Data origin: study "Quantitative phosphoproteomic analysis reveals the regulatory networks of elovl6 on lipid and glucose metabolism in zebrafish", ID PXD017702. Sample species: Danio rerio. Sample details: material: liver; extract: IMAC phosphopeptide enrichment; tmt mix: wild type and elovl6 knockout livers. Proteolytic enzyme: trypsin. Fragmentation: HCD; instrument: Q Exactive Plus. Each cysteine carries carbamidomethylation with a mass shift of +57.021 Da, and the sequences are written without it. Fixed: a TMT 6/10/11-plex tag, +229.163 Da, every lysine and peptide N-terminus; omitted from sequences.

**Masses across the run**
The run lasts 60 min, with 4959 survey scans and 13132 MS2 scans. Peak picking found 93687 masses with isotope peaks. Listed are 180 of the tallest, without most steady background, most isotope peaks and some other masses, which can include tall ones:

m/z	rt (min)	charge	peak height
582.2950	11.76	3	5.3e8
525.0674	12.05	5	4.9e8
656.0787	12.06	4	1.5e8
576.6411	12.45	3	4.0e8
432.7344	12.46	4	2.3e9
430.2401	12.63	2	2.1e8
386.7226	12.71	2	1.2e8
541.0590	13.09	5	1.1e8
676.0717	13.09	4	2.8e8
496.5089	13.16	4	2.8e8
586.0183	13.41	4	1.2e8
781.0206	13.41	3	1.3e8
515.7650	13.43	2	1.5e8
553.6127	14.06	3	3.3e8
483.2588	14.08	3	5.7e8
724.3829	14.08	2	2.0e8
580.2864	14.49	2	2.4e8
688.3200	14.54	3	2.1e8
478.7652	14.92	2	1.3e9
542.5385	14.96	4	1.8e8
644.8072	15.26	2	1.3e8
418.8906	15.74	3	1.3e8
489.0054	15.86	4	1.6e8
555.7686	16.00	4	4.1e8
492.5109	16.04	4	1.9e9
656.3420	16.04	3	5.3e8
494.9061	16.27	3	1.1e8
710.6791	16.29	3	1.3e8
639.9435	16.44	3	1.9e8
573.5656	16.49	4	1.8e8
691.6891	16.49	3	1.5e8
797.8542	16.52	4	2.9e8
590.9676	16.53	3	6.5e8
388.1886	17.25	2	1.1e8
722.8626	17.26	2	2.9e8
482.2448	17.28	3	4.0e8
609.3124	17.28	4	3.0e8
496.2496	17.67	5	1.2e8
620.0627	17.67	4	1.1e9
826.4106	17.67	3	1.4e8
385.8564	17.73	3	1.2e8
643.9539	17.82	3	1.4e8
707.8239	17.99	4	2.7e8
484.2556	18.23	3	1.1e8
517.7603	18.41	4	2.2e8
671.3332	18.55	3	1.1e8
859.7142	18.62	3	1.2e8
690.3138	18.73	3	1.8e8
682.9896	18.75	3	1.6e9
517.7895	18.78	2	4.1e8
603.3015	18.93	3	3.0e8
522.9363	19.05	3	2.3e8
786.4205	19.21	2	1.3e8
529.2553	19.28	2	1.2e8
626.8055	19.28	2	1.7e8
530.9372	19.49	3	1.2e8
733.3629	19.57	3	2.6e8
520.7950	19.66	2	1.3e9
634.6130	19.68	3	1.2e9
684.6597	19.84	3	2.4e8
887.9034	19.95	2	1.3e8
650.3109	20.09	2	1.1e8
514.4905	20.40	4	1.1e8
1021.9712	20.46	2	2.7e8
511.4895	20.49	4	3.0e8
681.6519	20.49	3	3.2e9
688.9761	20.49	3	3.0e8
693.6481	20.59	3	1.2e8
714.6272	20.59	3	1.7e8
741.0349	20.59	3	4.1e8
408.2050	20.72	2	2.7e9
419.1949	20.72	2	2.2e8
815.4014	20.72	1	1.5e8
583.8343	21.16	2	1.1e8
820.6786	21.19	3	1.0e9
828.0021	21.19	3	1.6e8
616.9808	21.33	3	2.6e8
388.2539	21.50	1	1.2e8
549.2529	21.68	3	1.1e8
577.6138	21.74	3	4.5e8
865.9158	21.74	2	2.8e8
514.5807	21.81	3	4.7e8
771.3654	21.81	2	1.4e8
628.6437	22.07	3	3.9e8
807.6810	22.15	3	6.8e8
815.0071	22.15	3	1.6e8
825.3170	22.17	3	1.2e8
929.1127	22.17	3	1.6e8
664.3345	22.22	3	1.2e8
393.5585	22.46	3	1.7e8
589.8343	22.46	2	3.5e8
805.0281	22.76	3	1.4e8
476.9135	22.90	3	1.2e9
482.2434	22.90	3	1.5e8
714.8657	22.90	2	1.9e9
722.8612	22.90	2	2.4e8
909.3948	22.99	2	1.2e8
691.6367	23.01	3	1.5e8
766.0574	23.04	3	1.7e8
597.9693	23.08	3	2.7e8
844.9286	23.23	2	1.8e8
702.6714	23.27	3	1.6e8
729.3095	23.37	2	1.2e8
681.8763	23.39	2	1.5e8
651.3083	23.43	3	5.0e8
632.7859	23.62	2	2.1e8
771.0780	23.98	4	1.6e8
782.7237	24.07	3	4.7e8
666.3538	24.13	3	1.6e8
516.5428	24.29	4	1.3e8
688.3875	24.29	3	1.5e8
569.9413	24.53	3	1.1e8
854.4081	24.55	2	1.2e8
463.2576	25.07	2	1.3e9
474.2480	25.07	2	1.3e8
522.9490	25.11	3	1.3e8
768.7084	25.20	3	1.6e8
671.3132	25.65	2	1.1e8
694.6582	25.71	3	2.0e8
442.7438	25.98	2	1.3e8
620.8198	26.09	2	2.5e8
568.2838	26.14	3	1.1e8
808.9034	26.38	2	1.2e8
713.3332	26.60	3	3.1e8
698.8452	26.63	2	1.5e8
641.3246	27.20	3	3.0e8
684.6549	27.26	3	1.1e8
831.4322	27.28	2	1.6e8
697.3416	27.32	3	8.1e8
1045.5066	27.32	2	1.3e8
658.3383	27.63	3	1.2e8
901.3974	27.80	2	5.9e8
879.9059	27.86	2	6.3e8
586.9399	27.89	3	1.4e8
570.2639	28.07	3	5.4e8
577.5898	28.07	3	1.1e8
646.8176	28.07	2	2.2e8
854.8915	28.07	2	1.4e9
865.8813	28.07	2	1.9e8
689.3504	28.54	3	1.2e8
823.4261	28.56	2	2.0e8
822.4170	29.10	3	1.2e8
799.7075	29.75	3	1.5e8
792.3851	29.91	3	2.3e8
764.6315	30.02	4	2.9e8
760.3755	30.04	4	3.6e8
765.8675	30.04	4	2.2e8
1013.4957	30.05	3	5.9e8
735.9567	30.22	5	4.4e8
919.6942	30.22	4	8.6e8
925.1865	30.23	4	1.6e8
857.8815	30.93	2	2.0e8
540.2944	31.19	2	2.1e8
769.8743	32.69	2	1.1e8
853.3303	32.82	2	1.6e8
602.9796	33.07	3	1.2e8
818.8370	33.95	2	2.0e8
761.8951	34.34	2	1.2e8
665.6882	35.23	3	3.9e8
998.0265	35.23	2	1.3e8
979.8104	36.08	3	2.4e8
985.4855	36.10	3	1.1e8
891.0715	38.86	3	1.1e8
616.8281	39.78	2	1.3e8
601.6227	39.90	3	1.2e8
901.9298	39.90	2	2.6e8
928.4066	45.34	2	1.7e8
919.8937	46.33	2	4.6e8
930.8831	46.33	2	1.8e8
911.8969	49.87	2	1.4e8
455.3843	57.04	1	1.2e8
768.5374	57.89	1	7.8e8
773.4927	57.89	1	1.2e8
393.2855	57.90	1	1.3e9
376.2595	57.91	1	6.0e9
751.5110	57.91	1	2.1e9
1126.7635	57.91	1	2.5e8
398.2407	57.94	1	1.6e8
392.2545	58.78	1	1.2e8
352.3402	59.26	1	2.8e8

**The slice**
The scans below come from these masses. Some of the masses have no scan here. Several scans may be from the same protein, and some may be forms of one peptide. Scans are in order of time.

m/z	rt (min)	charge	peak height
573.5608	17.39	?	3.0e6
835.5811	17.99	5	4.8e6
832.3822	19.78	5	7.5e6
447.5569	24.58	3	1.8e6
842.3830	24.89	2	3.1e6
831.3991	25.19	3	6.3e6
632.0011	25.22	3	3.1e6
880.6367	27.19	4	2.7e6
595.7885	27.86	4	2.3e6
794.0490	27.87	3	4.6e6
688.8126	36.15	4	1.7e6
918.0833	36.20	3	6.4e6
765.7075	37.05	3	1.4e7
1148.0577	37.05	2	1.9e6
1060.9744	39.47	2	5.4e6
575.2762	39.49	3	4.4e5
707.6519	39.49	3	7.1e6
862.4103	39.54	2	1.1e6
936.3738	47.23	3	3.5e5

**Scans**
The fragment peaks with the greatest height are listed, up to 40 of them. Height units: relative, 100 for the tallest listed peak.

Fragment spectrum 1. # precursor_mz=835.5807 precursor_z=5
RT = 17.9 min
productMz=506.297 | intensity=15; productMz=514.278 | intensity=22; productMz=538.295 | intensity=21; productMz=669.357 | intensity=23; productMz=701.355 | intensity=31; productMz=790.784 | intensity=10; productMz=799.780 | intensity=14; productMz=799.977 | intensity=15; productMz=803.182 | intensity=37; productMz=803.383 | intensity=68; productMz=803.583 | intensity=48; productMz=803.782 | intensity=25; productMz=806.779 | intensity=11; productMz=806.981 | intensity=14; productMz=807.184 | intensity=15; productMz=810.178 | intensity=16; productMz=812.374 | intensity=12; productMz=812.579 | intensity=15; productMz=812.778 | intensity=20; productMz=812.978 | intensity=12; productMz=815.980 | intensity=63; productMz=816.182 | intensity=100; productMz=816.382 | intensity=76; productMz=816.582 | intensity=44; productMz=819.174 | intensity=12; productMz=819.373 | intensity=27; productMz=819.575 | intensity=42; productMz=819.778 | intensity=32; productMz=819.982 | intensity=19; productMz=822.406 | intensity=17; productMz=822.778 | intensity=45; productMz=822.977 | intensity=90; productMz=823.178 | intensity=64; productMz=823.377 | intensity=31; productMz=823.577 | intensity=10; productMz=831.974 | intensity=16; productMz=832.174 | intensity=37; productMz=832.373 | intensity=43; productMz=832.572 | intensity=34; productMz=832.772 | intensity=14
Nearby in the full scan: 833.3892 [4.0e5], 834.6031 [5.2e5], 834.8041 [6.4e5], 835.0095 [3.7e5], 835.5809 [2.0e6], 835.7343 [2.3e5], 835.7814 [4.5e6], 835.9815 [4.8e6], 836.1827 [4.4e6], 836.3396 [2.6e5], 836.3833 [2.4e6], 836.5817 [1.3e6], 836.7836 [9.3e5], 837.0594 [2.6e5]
Peak labels: 538.295: y7++ | 701.355: y11++ | 822.406: y13++ +NQ | 506.297: y7-CH4SO++ | 669.357: y11-CH4SO++ | 514.278: b7-H3PO4++ | 815.980: precursor-H3PO4^5 | 822.778: precursor-CH4SO^5 | 831.974: precursor-H2O^5 | 832.174: precursor-NH3^5 | 816.182: precursor-H3PO4^5 isotope | 816.382: precursor-H3PO4^5 2nd isotope | 816.582: precursor-H3PO4^5 3rd isotope | 822.977: precursor-CH4SO^5 isotope | 823.178: precursor-CH4SO^5 2nd isotope | 823.377: precursor-CH4SO^5 3rd isotope | 832.373: precursor-NH3^5 isotope | 832.572: precursor-NH3^5 2nd isotope | 832.772: precursor-NH3^5 3rd isotope
Rank 1: RPPYTNS[+79.9663]QRGEM[+15.9949]TEGGEGEENQGGPDQGNKPM[+15.9949]R
Confidence: unlikely, 30%
Other contenders: RPPYT[+79.9663]NSQRGEM[+15.9949]TEGGEGEENQGGPDQGNKPM[+15.9949]R [unlikely, 15%]; RPPYTNSQRGEM[+15.9949]T[+79.9663]EGGEGEENQGGPDQGNKPM[+15.9949]R [unlikely, 10%]; RPPY[+79.9663]TNSQRGEM[+15.9949]TEGGEGEENQGGPDQGNKPM[+15.9949]R [unlikely, 5%]
Protein: Y-box-binding protein 1 (ybx1, B5DE31), if the peptide is right

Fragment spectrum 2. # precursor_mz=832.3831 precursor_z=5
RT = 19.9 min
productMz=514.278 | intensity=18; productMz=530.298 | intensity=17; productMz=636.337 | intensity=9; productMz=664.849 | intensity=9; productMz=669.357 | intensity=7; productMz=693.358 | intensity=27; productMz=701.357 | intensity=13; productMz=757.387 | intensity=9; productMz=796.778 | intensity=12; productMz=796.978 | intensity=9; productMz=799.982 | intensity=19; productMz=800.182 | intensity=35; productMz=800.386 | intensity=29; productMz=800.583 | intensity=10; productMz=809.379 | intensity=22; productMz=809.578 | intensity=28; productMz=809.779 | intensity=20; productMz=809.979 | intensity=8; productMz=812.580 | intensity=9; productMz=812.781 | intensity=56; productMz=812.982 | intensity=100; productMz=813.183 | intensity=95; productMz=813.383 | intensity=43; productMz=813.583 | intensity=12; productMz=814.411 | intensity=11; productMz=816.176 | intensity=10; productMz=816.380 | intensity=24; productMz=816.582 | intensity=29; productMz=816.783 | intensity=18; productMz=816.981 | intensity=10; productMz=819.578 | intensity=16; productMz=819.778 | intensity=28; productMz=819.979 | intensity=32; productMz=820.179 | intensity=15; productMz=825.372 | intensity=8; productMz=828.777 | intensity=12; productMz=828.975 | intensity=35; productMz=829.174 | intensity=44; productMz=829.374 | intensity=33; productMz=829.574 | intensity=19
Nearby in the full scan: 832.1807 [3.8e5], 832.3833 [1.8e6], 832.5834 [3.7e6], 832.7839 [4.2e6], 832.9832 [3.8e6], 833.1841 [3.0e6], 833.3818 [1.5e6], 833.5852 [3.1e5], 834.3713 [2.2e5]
Peak labels: 530.298: y7++ | 636.337: y9++ +PD | 664.849: y10++ +G | 693.358: y11++ +G | 757.387: y12++ +Q | 814.411: y13++ +N | 514.278: b7-H3PO4++ | 812.781: precursor-H3PO4^5 | 819.578: precursor-CH4SO^5 | 828.777: precursor-H2O^5 | 828.975: precursor-NH3^5 | 812.982: precursor-H3PO4^5 isotope | 813.183: precursor-H3PO4^5 2nd isotope | 813.383: precursor-H3PO4^5 3rd isotope | 819.778: precursor-CH4SO^5 isotope | 819.979: precursor-CH4SO^5 2nd isotope | 820.179: precursor-CH4SO^5 3rd isotope | 829.174: precursor-NH3^5 isotope | 829.374: precursor-NH3^5 2nd isotope | 829.574: precursor-NH3^5 3rd isotope
Rank 1: RPPYTNS[+79.9663]QRGEM[+15.9949]TEGGEGEENQGGPDQGNKPMR
Confidence: unlikely, 30%
Other contenders: RPPYT[+79.9663]NSQRGEM[+15.9949]TEGGEGEENQGGPDQGNKPMR [unlikely, 10%]; RPPYTNSQRGEM[+15.9949]T[+79.9663]EGGEGEENQGGPDQGNKPMR [unlikely, 10%]; RPPY[+79.9663]TNSQRGEM[+15.9949]TEGGEGEENQGGPDQGNKPMR [unlikely, 5%]
Protein: Y-box-binding protein 1 (ybx1, B5DE31), if the peptide is right

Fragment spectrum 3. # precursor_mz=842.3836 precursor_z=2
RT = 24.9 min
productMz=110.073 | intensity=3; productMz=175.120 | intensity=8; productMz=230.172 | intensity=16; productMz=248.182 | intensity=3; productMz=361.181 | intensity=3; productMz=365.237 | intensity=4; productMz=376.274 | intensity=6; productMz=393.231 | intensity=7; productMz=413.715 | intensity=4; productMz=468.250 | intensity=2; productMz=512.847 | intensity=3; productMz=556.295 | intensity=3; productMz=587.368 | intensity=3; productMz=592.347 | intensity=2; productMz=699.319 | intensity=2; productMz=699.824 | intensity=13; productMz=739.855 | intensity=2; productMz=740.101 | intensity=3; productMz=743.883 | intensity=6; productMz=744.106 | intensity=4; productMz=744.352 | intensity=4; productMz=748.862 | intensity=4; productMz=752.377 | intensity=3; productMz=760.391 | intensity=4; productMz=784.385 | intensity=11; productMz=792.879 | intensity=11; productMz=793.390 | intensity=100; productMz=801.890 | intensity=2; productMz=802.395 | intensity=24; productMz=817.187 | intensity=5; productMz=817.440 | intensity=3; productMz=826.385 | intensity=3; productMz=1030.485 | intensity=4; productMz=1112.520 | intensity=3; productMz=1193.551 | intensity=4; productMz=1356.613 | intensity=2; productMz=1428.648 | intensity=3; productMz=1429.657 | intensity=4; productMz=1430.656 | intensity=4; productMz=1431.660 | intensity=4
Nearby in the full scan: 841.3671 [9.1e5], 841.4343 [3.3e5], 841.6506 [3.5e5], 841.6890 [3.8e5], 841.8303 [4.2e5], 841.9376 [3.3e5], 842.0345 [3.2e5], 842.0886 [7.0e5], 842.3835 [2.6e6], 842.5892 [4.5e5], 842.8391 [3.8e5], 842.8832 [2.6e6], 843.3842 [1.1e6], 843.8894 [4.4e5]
Peak labels: 175.120: y1 +R | 361.181: y3 +GE | 760.391: y7 | 393.231: b1 +Y | 556.295: b2 +Y | 1030.485: y11-H3PO4 | 1193.551: y12-H3PO4 | 826.385: b6-H3PO4 | 1112.520: b9-H3PO4 | 365.237: a1 | 793.390: precursor-H3PO4++
Rank 1: YYSGGS[+79.9663]TGQIGER
Confidence: possible, 60%
Other contenders: YYS[+79.9663]GGSTGQIGER [unlikely, 35%]
Protein: E3 ubiquitin-protein ligase ZNRF1 (znrf2a, B8JKY5)

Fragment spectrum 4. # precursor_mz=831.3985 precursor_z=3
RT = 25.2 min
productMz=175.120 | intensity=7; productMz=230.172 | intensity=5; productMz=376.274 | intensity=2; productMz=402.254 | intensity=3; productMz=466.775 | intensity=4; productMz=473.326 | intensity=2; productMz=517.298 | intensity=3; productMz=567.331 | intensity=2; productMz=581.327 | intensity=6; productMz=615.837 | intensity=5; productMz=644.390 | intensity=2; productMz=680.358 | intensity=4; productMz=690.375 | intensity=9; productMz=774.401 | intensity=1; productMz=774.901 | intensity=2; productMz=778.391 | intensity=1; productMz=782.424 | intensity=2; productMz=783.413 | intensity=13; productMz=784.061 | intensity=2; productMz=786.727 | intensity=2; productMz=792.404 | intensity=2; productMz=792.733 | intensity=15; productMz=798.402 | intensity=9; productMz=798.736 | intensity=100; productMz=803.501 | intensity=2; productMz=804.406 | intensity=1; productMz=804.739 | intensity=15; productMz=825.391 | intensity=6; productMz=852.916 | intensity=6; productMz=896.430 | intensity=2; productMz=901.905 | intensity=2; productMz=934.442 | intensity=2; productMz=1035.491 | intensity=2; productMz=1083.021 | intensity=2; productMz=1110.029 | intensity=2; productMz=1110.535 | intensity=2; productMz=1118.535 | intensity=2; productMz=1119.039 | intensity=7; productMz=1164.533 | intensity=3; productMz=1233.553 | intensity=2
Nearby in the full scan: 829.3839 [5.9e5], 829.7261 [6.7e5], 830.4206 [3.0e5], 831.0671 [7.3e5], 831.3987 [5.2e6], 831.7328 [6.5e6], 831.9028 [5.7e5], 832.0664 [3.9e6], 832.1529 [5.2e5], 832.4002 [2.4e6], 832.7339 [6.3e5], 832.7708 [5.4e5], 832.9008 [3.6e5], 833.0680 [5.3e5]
Peak labels: 175.120: y1 +R | 690.375: y6 | 934.442: y8 +ED | 1035.491: y9 +T | 1164.533: y10 +E | 803.501: b3 +SKE | 402.254: b3++ | 466.775: b4++ +E | 517.298: b5++ +T | 581.327: b6++ +Q | 901.905: b11++ | 1233.553: y11-H3PO4 | 615.837: b7-H3PO4++ | 680.358: b8-H3PO4++ | 852.916: b11-H3PO4++ | 896.430: b12-H3PO4++ | 1110.535: b16-H3PO4++ | 798.736: precursor-H3PO4+++ | 825.391: precursor-H2O+++ | 230.172: intact tag
Rank 1: SKEETQS[+79.9663]ETEDSLSVER
Confidence: confident, 99%
Other contenders: none
Protein: C2H2-type domain-containing protein (LOC108181160, A0AB32TCL5)

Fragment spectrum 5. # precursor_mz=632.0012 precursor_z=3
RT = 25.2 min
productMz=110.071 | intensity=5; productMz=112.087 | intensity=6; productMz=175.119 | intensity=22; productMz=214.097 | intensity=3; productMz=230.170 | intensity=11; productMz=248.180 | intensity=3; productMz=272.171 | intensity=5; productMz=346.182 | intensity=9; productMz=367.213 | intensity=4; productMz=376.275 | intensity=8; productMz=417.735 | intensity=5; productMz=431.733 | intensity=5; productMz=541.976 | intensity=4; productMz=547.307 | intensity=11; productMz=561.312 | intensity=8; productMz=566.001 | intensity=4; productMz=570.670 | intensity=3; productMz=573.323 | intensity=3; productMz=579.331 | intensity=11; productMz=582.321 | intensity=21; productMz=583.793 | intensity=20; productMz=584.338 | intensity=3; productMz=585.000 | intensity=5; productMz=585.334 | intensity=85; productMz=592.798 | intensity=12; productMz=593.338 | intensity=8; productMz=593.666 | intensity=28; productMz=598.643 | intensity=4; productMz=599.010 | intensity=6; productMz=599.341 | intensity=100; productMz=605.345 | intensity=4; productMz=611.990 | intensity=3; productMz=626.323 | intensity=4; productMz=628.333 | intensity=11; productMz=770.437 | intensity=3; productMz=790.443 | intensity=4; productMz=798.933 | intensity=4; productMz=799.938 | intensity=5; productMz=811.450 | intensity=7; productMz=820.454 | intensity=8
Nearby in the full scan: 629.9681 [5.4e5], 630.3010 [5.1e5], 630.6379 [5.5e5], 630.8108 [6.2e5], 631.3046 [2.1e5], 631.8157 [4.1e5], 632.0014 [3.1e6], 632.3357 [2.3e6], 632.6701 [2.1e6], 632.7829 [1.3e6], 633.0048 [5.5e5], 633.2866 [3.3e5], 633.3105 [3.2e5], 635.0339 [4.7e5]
Peak labels: 175.119: y1 +R | 367.213: b4++ | 431.733: b5++ +E | 628.333: b9-H3PO4++ | 811.450: b12-H3PO4++ | 599.341: precursor-H3PO4+++ | 626.323: precursor-NH3+++ | 112.087: immonium R-NH3 | 230.170: intact tag
Rank 1: EAFREPVQS[+79.9663]PLRR
Confidence: likely, 70%
Other contenders: none
Protein: Mitochondrial fission factor (prrg3, A0AB32TEC9), if the peptide is right

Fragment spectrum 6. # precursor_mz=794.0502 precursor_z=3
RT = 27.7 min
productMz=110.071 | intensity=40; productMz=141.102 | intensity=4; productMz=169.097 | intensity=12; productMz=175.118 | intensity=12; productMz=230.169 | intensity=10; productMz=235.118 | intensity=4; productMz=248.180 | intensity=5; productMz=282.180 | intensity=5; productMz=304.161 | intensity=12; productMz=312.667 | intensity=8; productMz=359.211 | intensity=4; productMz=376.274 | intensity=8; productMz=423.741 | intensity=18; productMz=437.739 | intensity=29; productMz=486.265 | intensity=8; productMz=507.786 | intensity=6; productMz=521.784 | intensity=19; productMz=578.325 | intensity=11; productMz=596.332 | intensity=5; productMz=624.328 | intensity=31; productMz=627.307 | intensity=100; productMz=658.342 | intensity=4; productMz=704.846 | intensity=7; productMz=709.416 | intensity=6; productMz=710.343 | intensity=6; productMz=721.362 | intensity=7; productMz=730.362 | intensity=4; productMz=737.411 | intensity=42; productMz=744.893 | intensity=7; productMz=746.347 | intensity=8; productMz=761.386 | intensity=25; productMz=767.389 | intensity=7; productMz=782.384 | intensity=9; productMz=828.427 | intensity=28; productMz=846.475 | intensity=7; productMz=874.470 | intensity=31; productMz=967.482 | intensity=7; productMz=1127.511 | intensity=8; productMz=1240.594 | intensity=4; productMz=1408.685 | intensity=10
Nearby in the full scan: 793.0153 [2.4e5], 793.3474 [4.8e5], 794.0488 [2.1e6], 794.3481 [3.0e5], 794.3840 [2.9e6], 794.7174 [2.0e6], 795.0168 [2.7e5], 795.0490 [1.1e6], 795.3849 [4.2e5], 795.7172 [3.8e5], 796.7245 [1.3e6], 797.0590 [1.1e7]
Peak labels: 175.118: y1 +R | 304.161: y2 +E | 627.307: y5 +PPE | 359.211: b1 +E | 624.328: b3 +QH | 312.667: b3++ | 737.411: b4 +I | 874.470: b5 +H | 437.739: b5++ | 486.265: b6++ +P | 521.784: b7++ +A | 578.325: b8++ +L | 658.342: b9++ +C | 730.362: b11++ +GS | 710.343: y6-H3PO4 | 967.482: y9-H3PO4 | 1127.511: y10-H3PO4 | 1240.594: y11-H3PO4 | 1408.685: y13-H3PO4 | 704.846: y13-H3PO4++ | 721.362: b11-H2O++ | 828.427: b13-H3PO4++ | 596.332: a3 | 709.416: a4 | 846.475: a5 | 761.386: precursor-H3PO4+++ | 141.102: internal PA-CO | 169.097: internal PA | 235.118: internal HP | 282.180: internal PAL | 110.071: immonium H | 230.169: intact tag
Rank 1: EQHIHPALCGSLT[+79.9663]PPEER
Confidence: likely, 70%
Other contenders: EQHIHPALCGS[+79.9663]LTPPEER [unlikely, 25%]
Protein: TRAF-type zinc finger domain-containing protein 1 isoform X1 (trafd1, A0AC58JGW1)

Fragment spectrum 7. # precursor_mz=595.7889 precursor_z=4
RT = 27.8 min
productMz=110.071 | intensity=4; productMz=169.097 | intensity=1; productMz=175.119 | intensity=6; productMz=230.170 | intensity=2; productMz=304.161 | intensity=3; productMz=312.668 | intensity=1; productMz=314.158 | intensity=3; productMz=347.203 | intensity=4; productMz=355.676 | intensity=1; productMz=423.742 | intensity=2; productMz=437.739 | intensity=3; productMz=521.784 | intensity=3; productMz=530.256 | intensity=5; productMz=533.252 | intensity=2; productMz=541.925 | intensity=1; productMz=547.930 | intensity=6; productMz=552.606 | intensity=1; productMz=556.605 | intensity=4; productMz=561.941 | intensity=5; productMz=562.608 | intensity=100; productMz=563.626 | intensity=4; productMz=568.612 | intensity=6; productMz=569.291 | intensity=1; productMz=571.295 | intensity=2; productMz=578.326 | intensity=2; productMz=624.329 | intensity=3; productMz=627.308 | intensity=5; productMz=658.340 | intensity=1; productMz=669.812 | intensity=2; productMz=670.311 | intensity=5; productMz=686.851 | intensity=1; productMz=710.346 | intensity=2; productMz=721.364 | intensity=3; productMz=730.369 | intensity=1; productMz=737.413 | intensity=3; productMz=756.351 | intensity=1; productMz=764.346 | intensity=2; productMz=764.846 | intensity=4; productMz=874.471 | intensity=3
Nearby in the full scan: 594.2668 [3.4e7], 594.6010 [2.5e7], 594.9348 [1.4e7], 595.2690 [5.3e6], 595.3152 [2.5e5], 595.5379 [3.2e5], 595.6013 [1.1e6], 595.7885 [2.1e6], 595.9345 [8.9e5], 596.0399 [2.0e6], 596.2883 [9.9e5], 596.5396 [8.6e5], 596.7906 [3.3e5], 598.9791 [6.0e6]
Peak labels: 175.119: y1 +R | 304.161: y2 +E | 530.256: y4 +PE | 627.308: y5 +P | 314.158: y5++ | 624.329: b3 +EQH | 312.668: b3++ | 737.413: b4 +I | 874.471: b5 +H | 437.739: b5++ | 521.784: b7++ +PA | 578.326: b8++ +L | 658.340: b9++ +C | 686.851: b10++ +G | 730.369: b11++ +S | 710.346: y6-H3PO4 | 355.676: y6-H3PO4++ | 721.364: b11-H2O++ | 571.295: precursor-H3PO4++++ | 110.071: immonium H | 230.170: intact tag
Rank 1: EQHIHPALCGSLT[+79.9663]PPEER
Confidence: probable, 95%
Other contenders: none
Protein: TRAF-type zinc finger domain-containing protein 1 isoform X1 (trafd1, A0AC58JGW1)

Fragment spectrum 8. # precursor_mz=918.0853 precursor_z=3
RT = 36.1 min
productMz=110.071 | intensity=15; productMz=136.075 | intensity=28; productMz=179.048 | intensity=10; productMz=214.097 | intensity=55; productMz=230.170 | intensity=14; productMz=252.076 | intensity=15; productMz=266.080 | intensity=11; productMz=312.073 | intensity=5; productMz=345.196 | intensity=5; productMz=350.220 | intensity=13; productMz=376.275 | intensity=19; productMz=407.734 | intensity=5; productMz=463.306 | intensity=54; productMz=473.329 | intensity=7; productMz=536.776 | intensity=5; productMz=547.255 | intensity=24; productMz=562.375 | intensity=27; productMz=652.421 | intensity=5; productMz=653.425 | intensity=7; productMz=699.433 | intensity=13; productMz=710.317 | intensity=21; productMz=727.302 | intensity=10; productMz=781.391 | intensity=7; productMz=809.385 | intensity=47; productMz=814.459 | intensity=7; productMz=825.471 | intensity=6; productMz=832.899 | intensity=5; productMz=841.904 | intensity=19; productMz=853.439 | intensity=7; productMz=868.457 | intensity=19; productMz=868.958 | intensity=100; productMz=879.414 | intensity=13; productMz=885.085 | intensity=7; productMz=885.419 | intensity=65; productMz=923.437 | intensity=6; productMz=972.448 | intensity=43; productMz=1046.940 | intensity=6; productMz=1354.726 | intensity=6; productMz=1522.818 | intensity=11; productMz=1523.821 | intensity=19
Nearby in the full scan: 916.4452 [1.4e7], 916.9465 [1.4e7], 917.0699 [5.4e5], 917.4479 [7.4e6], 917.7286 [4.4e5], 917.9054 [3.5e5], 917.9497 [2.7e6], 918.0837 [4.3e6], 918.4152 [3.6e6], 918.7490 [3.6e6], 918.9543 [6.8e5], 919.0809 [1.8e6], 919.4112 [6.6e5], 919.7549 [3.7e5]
Peak labels: 376.275: y1 +K | 463.306: y2 +S | 562.375: y3 +V | 699.433: y4 +H | 350.220: y4++ | 814.459: y5 +D | 407.734: y5++ | 536.776: y7++ +EE | 345.196: b1 +D | 547.255: b3 +SD | 710.317: b4 +Y | 809.385: b5 +V | 972.448: b6 +Y | 841.904: y13-H3PO4++ | 923.437: y14-H3PO4++ | 1046.940: b16-H3PO4++ | 781.391: a5 | 885.419: precursor-H3PO4+++ | 110.071: immonium H | 136.075: immonium Y | 230.170: intact tag
Rank 1: DSDYVYPS[+79.9663]LESDEEDHVSK
Confidence: possible, 55%
Other contenders: DSDYVYPSLES[+79.9663]DEEDHVSK [possible, 40%]
Protein: Histone lysine demethylase PHF8 (phf8, P0CH95)

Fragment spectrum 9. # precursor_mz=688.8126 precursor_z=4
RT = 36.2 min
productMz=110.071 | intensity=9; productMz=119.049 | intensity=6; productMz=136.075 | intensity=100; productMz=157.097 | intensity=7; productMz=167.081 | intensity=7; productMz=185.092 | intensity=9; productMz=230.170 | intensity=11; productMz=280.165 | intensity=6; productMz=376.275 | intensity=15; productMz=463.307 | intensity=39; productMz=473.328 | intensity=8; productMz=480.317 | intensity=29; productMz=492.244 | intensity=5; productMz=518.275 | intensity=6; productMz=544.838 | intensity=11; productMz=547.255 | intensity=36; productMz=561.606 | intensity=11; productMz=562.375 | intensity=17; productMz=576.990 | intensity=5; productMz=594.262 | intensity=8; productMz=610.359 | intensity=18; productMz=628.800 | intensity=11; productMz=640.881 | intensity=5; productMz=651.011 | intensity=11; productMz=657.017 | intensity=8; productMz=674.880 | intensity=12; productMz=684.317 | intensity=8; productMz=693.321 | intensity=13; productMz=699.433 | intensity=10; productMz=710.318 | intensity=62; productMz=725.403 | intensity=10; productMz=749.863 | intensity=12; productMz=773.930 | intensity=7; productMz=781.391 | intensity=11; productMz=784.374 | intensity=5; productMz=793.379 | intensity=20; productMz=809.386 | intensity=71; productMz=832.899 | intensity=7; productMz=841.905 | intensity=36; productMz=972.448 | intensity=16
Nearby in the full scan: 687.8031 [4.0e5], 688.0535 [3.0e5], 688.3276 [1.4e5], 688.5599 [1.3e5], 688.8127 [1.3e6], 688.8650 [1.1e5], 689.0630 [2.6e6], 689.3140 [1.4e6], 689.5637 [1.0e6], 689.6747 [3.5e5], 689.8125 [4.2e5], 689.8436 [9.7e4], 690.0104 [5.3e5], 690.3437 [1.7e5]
Peak labels: 376.275: y1 +K | 463.307: y2 +S | 562.375: y3 +V | 699.433: y4 +H | 594.262: y13+++ | 547.255: b3 +DSD | 710.318: b4 +Y | 809.386: b5 +V | 972.448: b6 +Y | 628.800: y9-H3PO4++ | 693.321: y10-H3PO4++ | 749.863: y11-H3PO4++ | 793.379: y12-H3PO4++ | 841.905: y13-H3PO4++ | 781.391: a5 | 157.097: internal PS-CO | 167.081: internal PS-H2O | 185.092: internal PS | 110.071: immonium H | 136.075: immonium Y | 230.170: intact tag
Rank 1: DSDYVYPSLES[+79.9663]DEEDHVSK
Confidence: confident, 99%
Other contenders: none
Protein: Histone lysine demethylase PHF8 (phf8, P0CH95)

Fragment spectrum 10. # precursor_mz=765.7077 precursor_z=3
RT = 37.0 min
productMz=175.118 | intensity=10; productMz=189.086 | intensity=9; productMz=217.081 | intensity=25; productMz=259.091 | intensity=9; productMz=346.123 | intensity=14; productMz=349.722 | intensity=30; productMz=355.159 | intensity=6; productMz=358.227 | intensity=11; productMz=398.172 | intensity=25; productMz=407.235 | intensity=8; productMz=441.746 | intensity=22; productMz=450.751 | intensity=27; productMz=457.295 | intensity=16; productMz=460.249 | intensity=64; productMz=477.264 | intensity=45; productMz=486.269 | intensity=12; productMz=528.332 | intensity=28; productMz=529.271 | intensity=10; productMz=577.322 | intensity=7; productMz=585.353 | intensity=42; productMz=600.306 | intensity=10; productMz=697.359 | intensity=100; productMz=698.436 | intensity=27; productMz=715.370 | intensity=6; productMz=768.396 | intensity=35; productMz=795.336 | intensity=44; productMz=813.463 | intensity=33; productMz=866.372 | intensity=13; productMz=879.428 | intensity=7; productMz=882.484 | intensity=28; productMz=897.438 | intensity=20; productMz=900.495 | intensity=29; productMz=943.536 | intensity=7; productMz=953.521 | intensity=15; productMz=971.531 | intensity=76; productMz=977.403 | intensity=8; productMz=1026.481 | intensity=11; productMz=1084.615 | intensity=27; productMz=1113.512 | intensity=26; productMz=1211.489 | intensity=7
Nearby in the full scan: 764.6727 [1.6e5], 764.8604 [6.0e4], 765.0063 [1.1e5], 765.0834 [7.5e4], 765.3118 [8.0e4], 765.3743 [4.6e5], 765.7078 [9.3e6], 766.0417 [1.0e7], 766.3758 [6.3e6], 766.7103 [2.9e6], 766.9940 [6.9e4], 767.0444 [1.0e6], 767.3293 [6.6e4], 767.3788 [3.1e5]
Peak labels: 175.118: y1 +R | 460.249: y4 +PST | 795.336: y7 +PAS[+79.9663] | 398.172: y7++ | 866.372: y8 +A | 1211.489: y11 +SEE | 358.227: b1 +Q | 457.295: b2 +V | 528.332: b3 +A | 585.353: b4 +G | 698.436: b5 +L | 813.463: b6 +D | 900.495: b7 +S | 971.531: b8 +A | 1084.615: b9 +L | 529.271: y5-H3PO4 | 600.306: y6-H3PO4 | 697.359: y7-H3PO4 | 768.396: y8-H3PO4 | 897.438: y9-H3PO4 | 977.403: y9-H2O | 1026.481: y10-H3PO4 | 1113.512: y11-H3PO4 | 882.484: b7-H2O | 953.521: b8-H2O | 943.536: a8 | 189.086: internal ST | 217.081: internal SE | 259.091: internal EE | 346.123: internal SEE
Rank 1: QVAGLDSALSEEAPAS[+79.9663]PSTR
Confidence: confident, 99%
Other contenders: none
Protein: Histone lysine demethylase PHF8 (phf8, P0CH95)

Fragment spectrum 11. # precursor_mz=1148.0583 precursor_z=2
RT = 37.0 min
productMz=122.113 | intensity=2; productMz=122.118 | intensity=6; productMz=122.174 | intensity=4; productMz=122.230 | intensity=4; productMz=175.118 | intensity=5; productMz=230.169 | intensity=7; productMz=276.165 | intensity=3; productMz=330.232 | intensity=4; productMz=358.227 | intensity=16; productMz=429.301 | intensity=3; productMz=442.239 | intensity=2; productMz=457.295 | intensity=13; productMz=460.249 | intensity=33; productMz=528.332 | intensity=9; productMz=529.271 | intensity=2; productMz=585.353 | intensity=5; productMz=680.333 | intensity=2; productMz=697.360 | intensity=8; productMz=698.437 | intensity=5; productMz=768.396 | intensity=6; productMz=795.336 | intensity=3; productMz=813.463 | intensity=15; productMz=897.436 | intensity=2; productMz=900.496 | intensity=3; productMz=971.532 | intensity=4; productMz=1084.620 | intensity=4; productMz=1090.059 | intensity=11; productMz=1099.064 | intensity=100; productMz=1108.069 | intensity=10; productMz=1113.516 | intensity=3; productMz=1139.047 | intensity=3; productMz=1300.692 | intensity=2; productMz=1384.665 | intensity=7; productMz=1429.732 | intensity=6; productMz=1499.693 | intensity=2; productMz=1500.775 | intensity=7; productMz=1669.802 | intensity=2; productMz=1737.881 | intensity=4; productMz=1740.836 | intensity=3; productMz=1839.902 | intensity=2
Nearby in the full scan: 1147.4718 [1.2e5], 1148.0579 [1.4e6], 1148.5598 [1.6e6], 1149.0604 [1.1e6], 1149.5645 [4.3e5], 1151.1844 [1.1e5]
Same neutral mass as scan 10, in a different charge state and at about the same time. The peaks in common include scan 10's b5, b6, b7, b8, b9, y1, y4 and y7.
Peak labels: 175.118: y1 +R | 276.165: y2 +T | 460.249: y4 +PS | 795.336: y7 +PAS[+79.9663] | 358.227: b1 +Q | 457.295: b2 +V | 528.332: b3 +A | 585.353: b4 +G | 698.437: b5 +L | 813.463: b6 +D | 900.496: b7 +S | 971.532: b8 +A | 1084.620: b9 +L | 1300.692: b11 +SE | 1429.732: b12 +E | 1500.775: b13 +A | 442.239: y4-H2O | 529.271: y5-H3PO4 | 697.360: y7-H3PO4 | 768.396: y8-H3PO4 | 897.436: y9-H3PO4 | 1113.516: y11-H3PO4 | 1384.665: y14-H3PO4 | 1499.693: y15-H3PO4 | 1669.802: y17-H3PO4 | 1740.836: y18-H3PO4 | 1839.902: y19-H3PO4 | 1737.881: b16-H3PO4 | 330.232: a1 | 429.301: a2 | 1099.064: precursor-H3PO4++ | 1139.047: precursor-H2O++ | 230.169: intact tag
Rank 1: QVAGLDSALSEEAPAS[+79.9663]PSTR
Confidence: confident, 99%
Other contenders: none
Protein: Histone lysine demethylase PHF8 (phf8, P0CH95)

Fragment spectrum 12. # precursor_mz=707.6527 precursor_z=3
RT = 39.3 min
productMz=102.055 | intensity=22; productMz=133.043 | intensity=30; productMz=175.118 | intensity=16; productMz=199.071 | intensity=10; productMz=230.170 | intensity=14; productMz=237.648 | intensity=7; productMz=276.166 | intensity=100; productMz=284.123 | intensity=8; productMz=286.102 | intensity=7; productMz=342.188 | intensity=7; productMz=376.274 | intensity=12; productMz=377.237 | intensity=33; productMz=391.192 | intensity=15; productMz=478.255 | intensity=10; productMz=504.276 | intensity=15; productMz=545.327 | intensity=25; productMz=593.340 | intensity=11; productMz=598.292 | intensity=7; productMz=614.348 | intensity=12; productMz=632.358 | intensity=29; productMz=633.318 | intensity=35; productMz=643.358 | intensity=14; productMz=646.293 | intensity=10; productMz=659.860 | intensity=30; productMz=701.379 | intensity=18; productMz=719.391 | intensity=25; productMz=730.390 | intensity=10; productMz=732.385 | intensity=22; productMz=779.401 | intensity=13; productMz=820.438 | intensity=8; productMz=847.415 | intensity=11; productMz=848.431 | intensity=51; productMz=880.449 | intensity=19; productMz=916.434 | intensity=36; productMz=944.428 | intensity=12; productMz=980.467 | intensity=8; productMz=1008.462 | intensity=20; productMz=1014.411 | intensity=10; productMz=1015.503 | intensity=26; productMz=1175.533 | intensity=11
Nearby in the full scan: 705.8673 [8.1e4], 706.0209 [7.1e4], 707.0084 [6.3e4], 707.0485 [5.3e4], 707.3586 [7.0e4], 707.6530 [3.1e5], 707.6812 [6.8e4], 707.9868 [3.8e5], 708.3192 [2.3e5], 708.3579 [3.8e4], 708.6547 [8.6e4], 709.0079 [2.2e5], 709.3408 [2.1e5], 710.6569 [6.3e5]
Peak labels: 175.118: y1 +R | 276.166: y2 +T | 391.192: y3 +D | 504.276: y4 +L | 633.318: y5 +E | 732.385: y6 +V | 847.415: y7 +D | 1014.411: y8 +S[+79.9663] | 377.237: b1 +F | 545.327: b3 +PA | 632.358: b4 +S | 719.391: b5 +S | 848.431: b6 +E | 1008.462: b7 +C | 916.434: y8-H3PO4 | 1015.503: y9-H3PO4 | 1175.533: y10-H3PO4 | 614.348: b4-H2O | 701.379: b5-H2O | 820.438: a6 | 980.467: a7 | 102.055: immonium E | 133.043: immonium C(cam) | 230.170: intact tag
Rank 1: FPASSECVS[+79.9663]DVELDTR
Confidence: confident, 99%
Other contenders: none
Protein: ATP-dependent RNA helicase DDX54 isoform X1 (ddx54, A0AC58JHA3)

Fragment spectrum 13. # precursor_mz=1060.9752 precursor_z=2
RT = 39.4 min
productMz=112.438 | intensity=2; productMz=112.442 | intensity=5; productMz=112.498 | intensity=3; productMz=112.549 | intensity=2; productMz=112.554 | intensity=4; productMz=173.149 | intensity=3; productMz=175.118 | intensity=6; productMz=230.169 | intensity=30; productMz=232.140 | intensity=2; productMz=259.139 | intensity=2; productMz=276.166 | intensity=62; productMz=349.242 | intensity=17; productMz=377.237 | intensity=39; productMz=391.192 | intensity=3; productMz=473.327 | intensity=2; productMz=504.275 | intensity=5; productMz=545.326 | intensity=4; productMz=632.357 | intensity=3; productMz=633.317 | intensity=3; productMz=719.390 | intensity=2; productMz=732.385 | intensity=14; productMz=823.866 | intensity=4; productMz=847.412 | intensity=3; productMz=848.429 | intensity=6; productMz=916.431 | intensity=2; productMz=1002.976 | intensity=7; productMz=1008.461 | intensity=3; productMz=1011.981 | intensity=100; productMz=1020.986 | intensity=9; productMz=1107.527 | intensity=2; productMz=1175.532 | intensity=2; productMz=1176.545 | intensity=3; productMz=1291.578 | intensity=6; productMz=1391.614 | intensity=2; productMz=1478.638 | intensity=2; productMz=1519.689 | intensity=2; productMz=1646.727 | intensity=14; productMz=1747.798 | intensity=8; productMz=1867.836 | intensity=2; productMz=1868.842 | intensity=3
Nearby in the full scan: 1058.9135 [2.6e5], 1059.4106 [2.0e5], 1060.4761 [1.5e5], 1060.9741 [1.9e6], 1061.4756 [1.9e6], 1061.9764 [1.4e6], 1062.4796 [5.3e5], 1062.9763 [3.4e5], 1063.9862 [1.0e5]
Same neutral mass as scan 12, at another charge and at about the same time. Shared peaks include scan 12's b7, y1, y2, y3, y4, y5, y6 and y7.
Peak labels: 175.118: y1 +R | 276.166: y2 +T | 391.192: y3 +D | 504.275: y4 +L | 633.317: y5 +E | 732.385: y6 +V | 847.412: y7 +D | 377.237: b1 +F | 545.326: b3 +PA | 632.357: b4 +S | 719.390: b5 +S | 848.429: b6 +E | 1008.461: b7 +C | 1107.527: b8 +V | 259.139: y2-NH3 | 916.431: y8-H3PO4 | 1175.532: y10-H3PO4 | 1391.614: y12-H3PO4 | 1478.638: y13-H3PO4 | 1646.727: y15-H3PO4 | 823.866: y15-H3PO4++ | 1176.545: b9-H3PO4 | 1291.578: b10-H3PO4 | 1519.689: b12-H3PO4 | 1747.798: b14-H3PO4 | 349.242: a1 | 1011.981: precursor-H3PO4++ | 230.169: intact tag
Rank 1: FPASSECVS[+79.9663]DVELDTR
Confidence: confident, 99%
Other contenders: none
Protein: ATP-dependent RNA helicase DDX54 isoform X1 (ddx54, A0AC58JHA3)

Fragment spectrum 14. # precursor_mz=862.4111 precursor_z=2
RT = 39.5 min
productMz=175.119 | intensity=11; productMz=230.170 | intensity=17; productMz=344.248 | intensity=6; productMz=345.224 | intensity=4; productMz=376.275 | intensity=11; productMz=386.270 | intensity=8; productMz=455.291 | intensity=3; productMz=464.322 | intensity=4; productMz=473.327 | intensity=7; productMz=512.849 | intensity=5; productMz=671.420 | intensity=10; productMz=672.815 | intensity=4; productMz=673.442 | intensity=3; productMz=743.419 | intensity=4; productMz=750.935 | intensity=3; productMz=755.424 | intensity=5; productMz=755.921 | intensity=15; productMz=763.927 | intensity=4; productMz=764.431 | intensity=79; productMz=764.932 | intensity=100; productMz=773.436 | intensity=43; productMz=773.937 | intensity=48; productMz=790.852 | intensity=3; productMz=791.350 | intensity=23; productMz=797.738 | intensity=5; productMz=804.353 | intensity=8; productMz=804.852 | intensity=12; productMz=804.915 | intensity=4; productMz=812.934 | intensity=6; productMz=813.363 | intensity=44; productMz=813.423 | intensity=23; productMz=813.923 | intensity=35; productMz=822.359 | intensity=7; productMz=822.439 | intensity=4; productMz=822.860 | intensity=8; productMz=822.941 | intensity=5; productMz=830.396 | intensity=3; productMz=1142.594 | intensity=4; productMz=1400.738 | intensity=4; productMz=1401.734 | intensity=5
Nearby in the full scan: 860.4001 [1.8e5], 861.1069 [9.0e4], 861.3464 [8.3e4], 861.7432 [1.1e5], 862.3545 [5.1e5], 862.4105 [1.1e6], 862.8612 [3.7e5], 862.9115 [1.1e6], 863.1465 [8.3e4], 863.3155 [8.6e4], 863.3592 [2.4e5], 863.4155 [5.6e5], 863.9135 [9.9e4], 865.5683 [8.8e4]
Peak labels: 175.119: y1 +R | 345.224: y3 +GI | 671.420: y6 +NLV | 386.270: b1 +R | 455.291: b2-H3PO4 | 813.423: precursor-H3PO4++ | 230.170: intact tag | 813.923: precursor-H3PO4++ isotope
Rank 1: RS[+79.9663]FS[+79.9663]ADNLVGIR
Confidence: probable, 90%
Other contenders: none
Protein: Cyclin-Y-like protein 1 (ccnyl1, Q08CI4)

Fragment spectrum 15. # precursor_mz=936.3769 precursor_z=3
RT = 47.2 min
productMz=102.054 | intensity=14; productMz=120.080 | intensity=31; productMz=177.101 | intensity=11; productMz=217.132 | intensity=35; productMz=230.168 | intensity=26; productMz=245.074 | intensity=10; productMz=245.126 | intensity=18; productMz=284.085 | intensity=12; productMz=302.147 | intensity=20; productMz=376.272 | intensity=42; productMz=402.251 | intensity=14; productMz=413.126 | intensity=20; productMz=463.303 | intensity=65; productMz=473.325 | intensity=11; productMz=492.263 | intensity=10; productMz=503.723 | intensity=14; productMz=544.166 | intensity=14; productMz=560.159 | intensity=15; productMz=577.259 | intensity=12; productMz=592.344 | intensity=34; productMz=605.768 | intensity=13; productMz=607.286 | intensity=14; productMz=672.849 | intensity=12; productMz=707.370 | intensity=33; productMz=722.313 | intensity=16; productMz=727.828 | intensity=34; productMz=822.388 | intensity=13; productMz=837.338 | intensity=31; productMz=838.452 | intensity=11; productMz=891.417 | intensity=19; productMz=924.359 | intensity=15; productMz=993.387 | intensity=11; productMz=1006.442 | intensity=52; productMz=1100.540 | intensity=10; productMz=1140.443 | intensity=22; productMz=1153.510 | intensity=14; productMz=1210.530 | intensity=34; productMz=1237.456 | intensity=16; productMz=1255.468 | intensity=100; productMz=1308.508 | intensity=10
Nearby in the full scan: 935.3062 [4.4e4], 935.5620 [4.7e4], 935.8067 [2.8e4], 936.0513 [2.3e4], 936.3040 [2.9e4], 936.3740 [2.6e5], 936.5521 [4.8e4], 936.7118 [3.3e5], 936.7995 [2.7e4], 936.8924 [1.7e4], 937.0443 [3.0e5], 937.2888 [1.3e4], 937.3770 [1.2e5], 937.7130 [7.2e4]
Peak labels: 376.272: y1 +K | 463.303: y2 +S | 592.344: y3 +E | 707.370: y4 +D | 1308.508: y9 | 492.263: b2 +FD | 607.286: b3 +D | 722.313: b4 +D | 837.338: b5 +D | 1140.443: b8 +SSE | 1255.468: b9 +D | 891.417: y6-H3PO4 | 1006.442: y7-H3PO4 | 503.723: y7-H3PO4++ | 1153.510: y8-H3PO4 | 577.259: y8-H3PO4++ | 1210.530: y9-H3PO4 | 605.768: y9-H3PO4++ | 727.828: y11-H3PO4++ | 993.387: b7-H2O | 1237.456: b9-H2O | 217.132: internal PF-CO | 245.074: internal ED | 245.126: internal PF | 302.147: internal PFG | 102.054: immonium E | 120.080: immonium F | 230.168: intact tag
Rank 1: FDDDDSSEDPFGFDS[+79.9663]DDESK
Confidence: confident, 99%
Other contenders: none
Protein: WAPL cohesin release factor a (wapla, A0ACD6B6B6)

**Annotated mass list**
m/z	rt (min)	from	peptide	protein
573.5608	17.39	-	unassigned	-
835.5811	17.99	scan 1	RPPYTNS[+79.9663]QRGEM[+15.9949]TEGGEGEENQGGPDQGNKPM[+15.9949]R (only a guess)	ybx1, if the peptide is right
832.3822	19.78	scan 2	RPPYTNS[+79.9663]QRGEM[+15.9949]TEGGEGEENQGGPDQGNKPMR (only a guess)	ybx1, if the peptide is right
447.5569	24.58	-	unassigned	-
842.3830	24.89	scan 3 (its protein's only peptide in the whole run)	YYSGGS[+79.9663]TGQIGER (site uncertain)	znrf2a (rests on one peptide)
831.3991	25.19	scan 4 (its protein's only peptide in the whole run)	SKEETQS[+79.9663]ETEDSLSVER	C2H2-type domain-containing protein (A0AB32TCL5) (rests on one peptide)
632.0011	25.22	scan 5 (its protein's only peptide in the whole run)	EAFREPVQS[+79.9663]PLRR (uncertain)	prrg3, if the peptide is right (rests on one peptide)
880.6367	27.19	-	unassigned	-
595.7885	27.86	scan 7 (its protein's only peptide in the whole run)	EQHIHPALCGSLT[+79.9663]PPEER	trafd1 (rests on one peptide)
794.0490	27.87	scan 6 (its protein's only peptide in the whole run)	EQHIHPALCGSLT[+79.9663]PPEER (site uncertain)	trafd1 (rests on one peptide)
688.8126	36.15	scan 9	DSDYVYPSLES[+79.9663]DEEDHVSK	phf8
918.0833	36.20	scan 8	DSDYVYPS[+79.9663]LESDEEDHVSK (site uncertain)	phf8
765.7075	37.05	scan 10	QVAGLDSALSEEAPAS[+79.9663]PSTR	phf8
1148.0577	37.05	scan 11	QVAGLDSALSEEAPAS[+79.9663]PSTR	phf8
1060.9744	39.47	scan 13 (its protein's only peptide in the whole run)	FPASSECVS[+79.9663]DVELDTR	ddx54 (rests on one peptide)
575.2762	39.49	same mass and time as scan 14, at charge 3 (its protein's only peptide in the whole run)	RS[+79.9663]FS[+79.9663]ADNLVGIR	ccnyl1 (rests on one peptide)
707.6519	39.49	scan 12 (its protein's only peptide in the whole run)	FPASSECVS[+79.9663]DVELDTR	ddx54 (rests on one peptide)
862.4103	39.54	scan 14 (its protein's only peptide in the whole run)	RS[+79.9663]FS[+79.9663]ADNLVGIR	ccnyl1 (rests on one peptide)
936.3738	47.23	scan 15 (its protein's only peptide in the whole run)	FDDDDSSEDPFGFDS[+79.9663]DDESK	wapla (rests on one peptide)

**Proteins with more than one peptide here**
- Scans 8, 9, 10 and 11: 2 peptides of Histone lysine demethylase PHF8 (phf8, P0CH95). These scans cover residues 693-712 and 804-822 of its 1032 residues.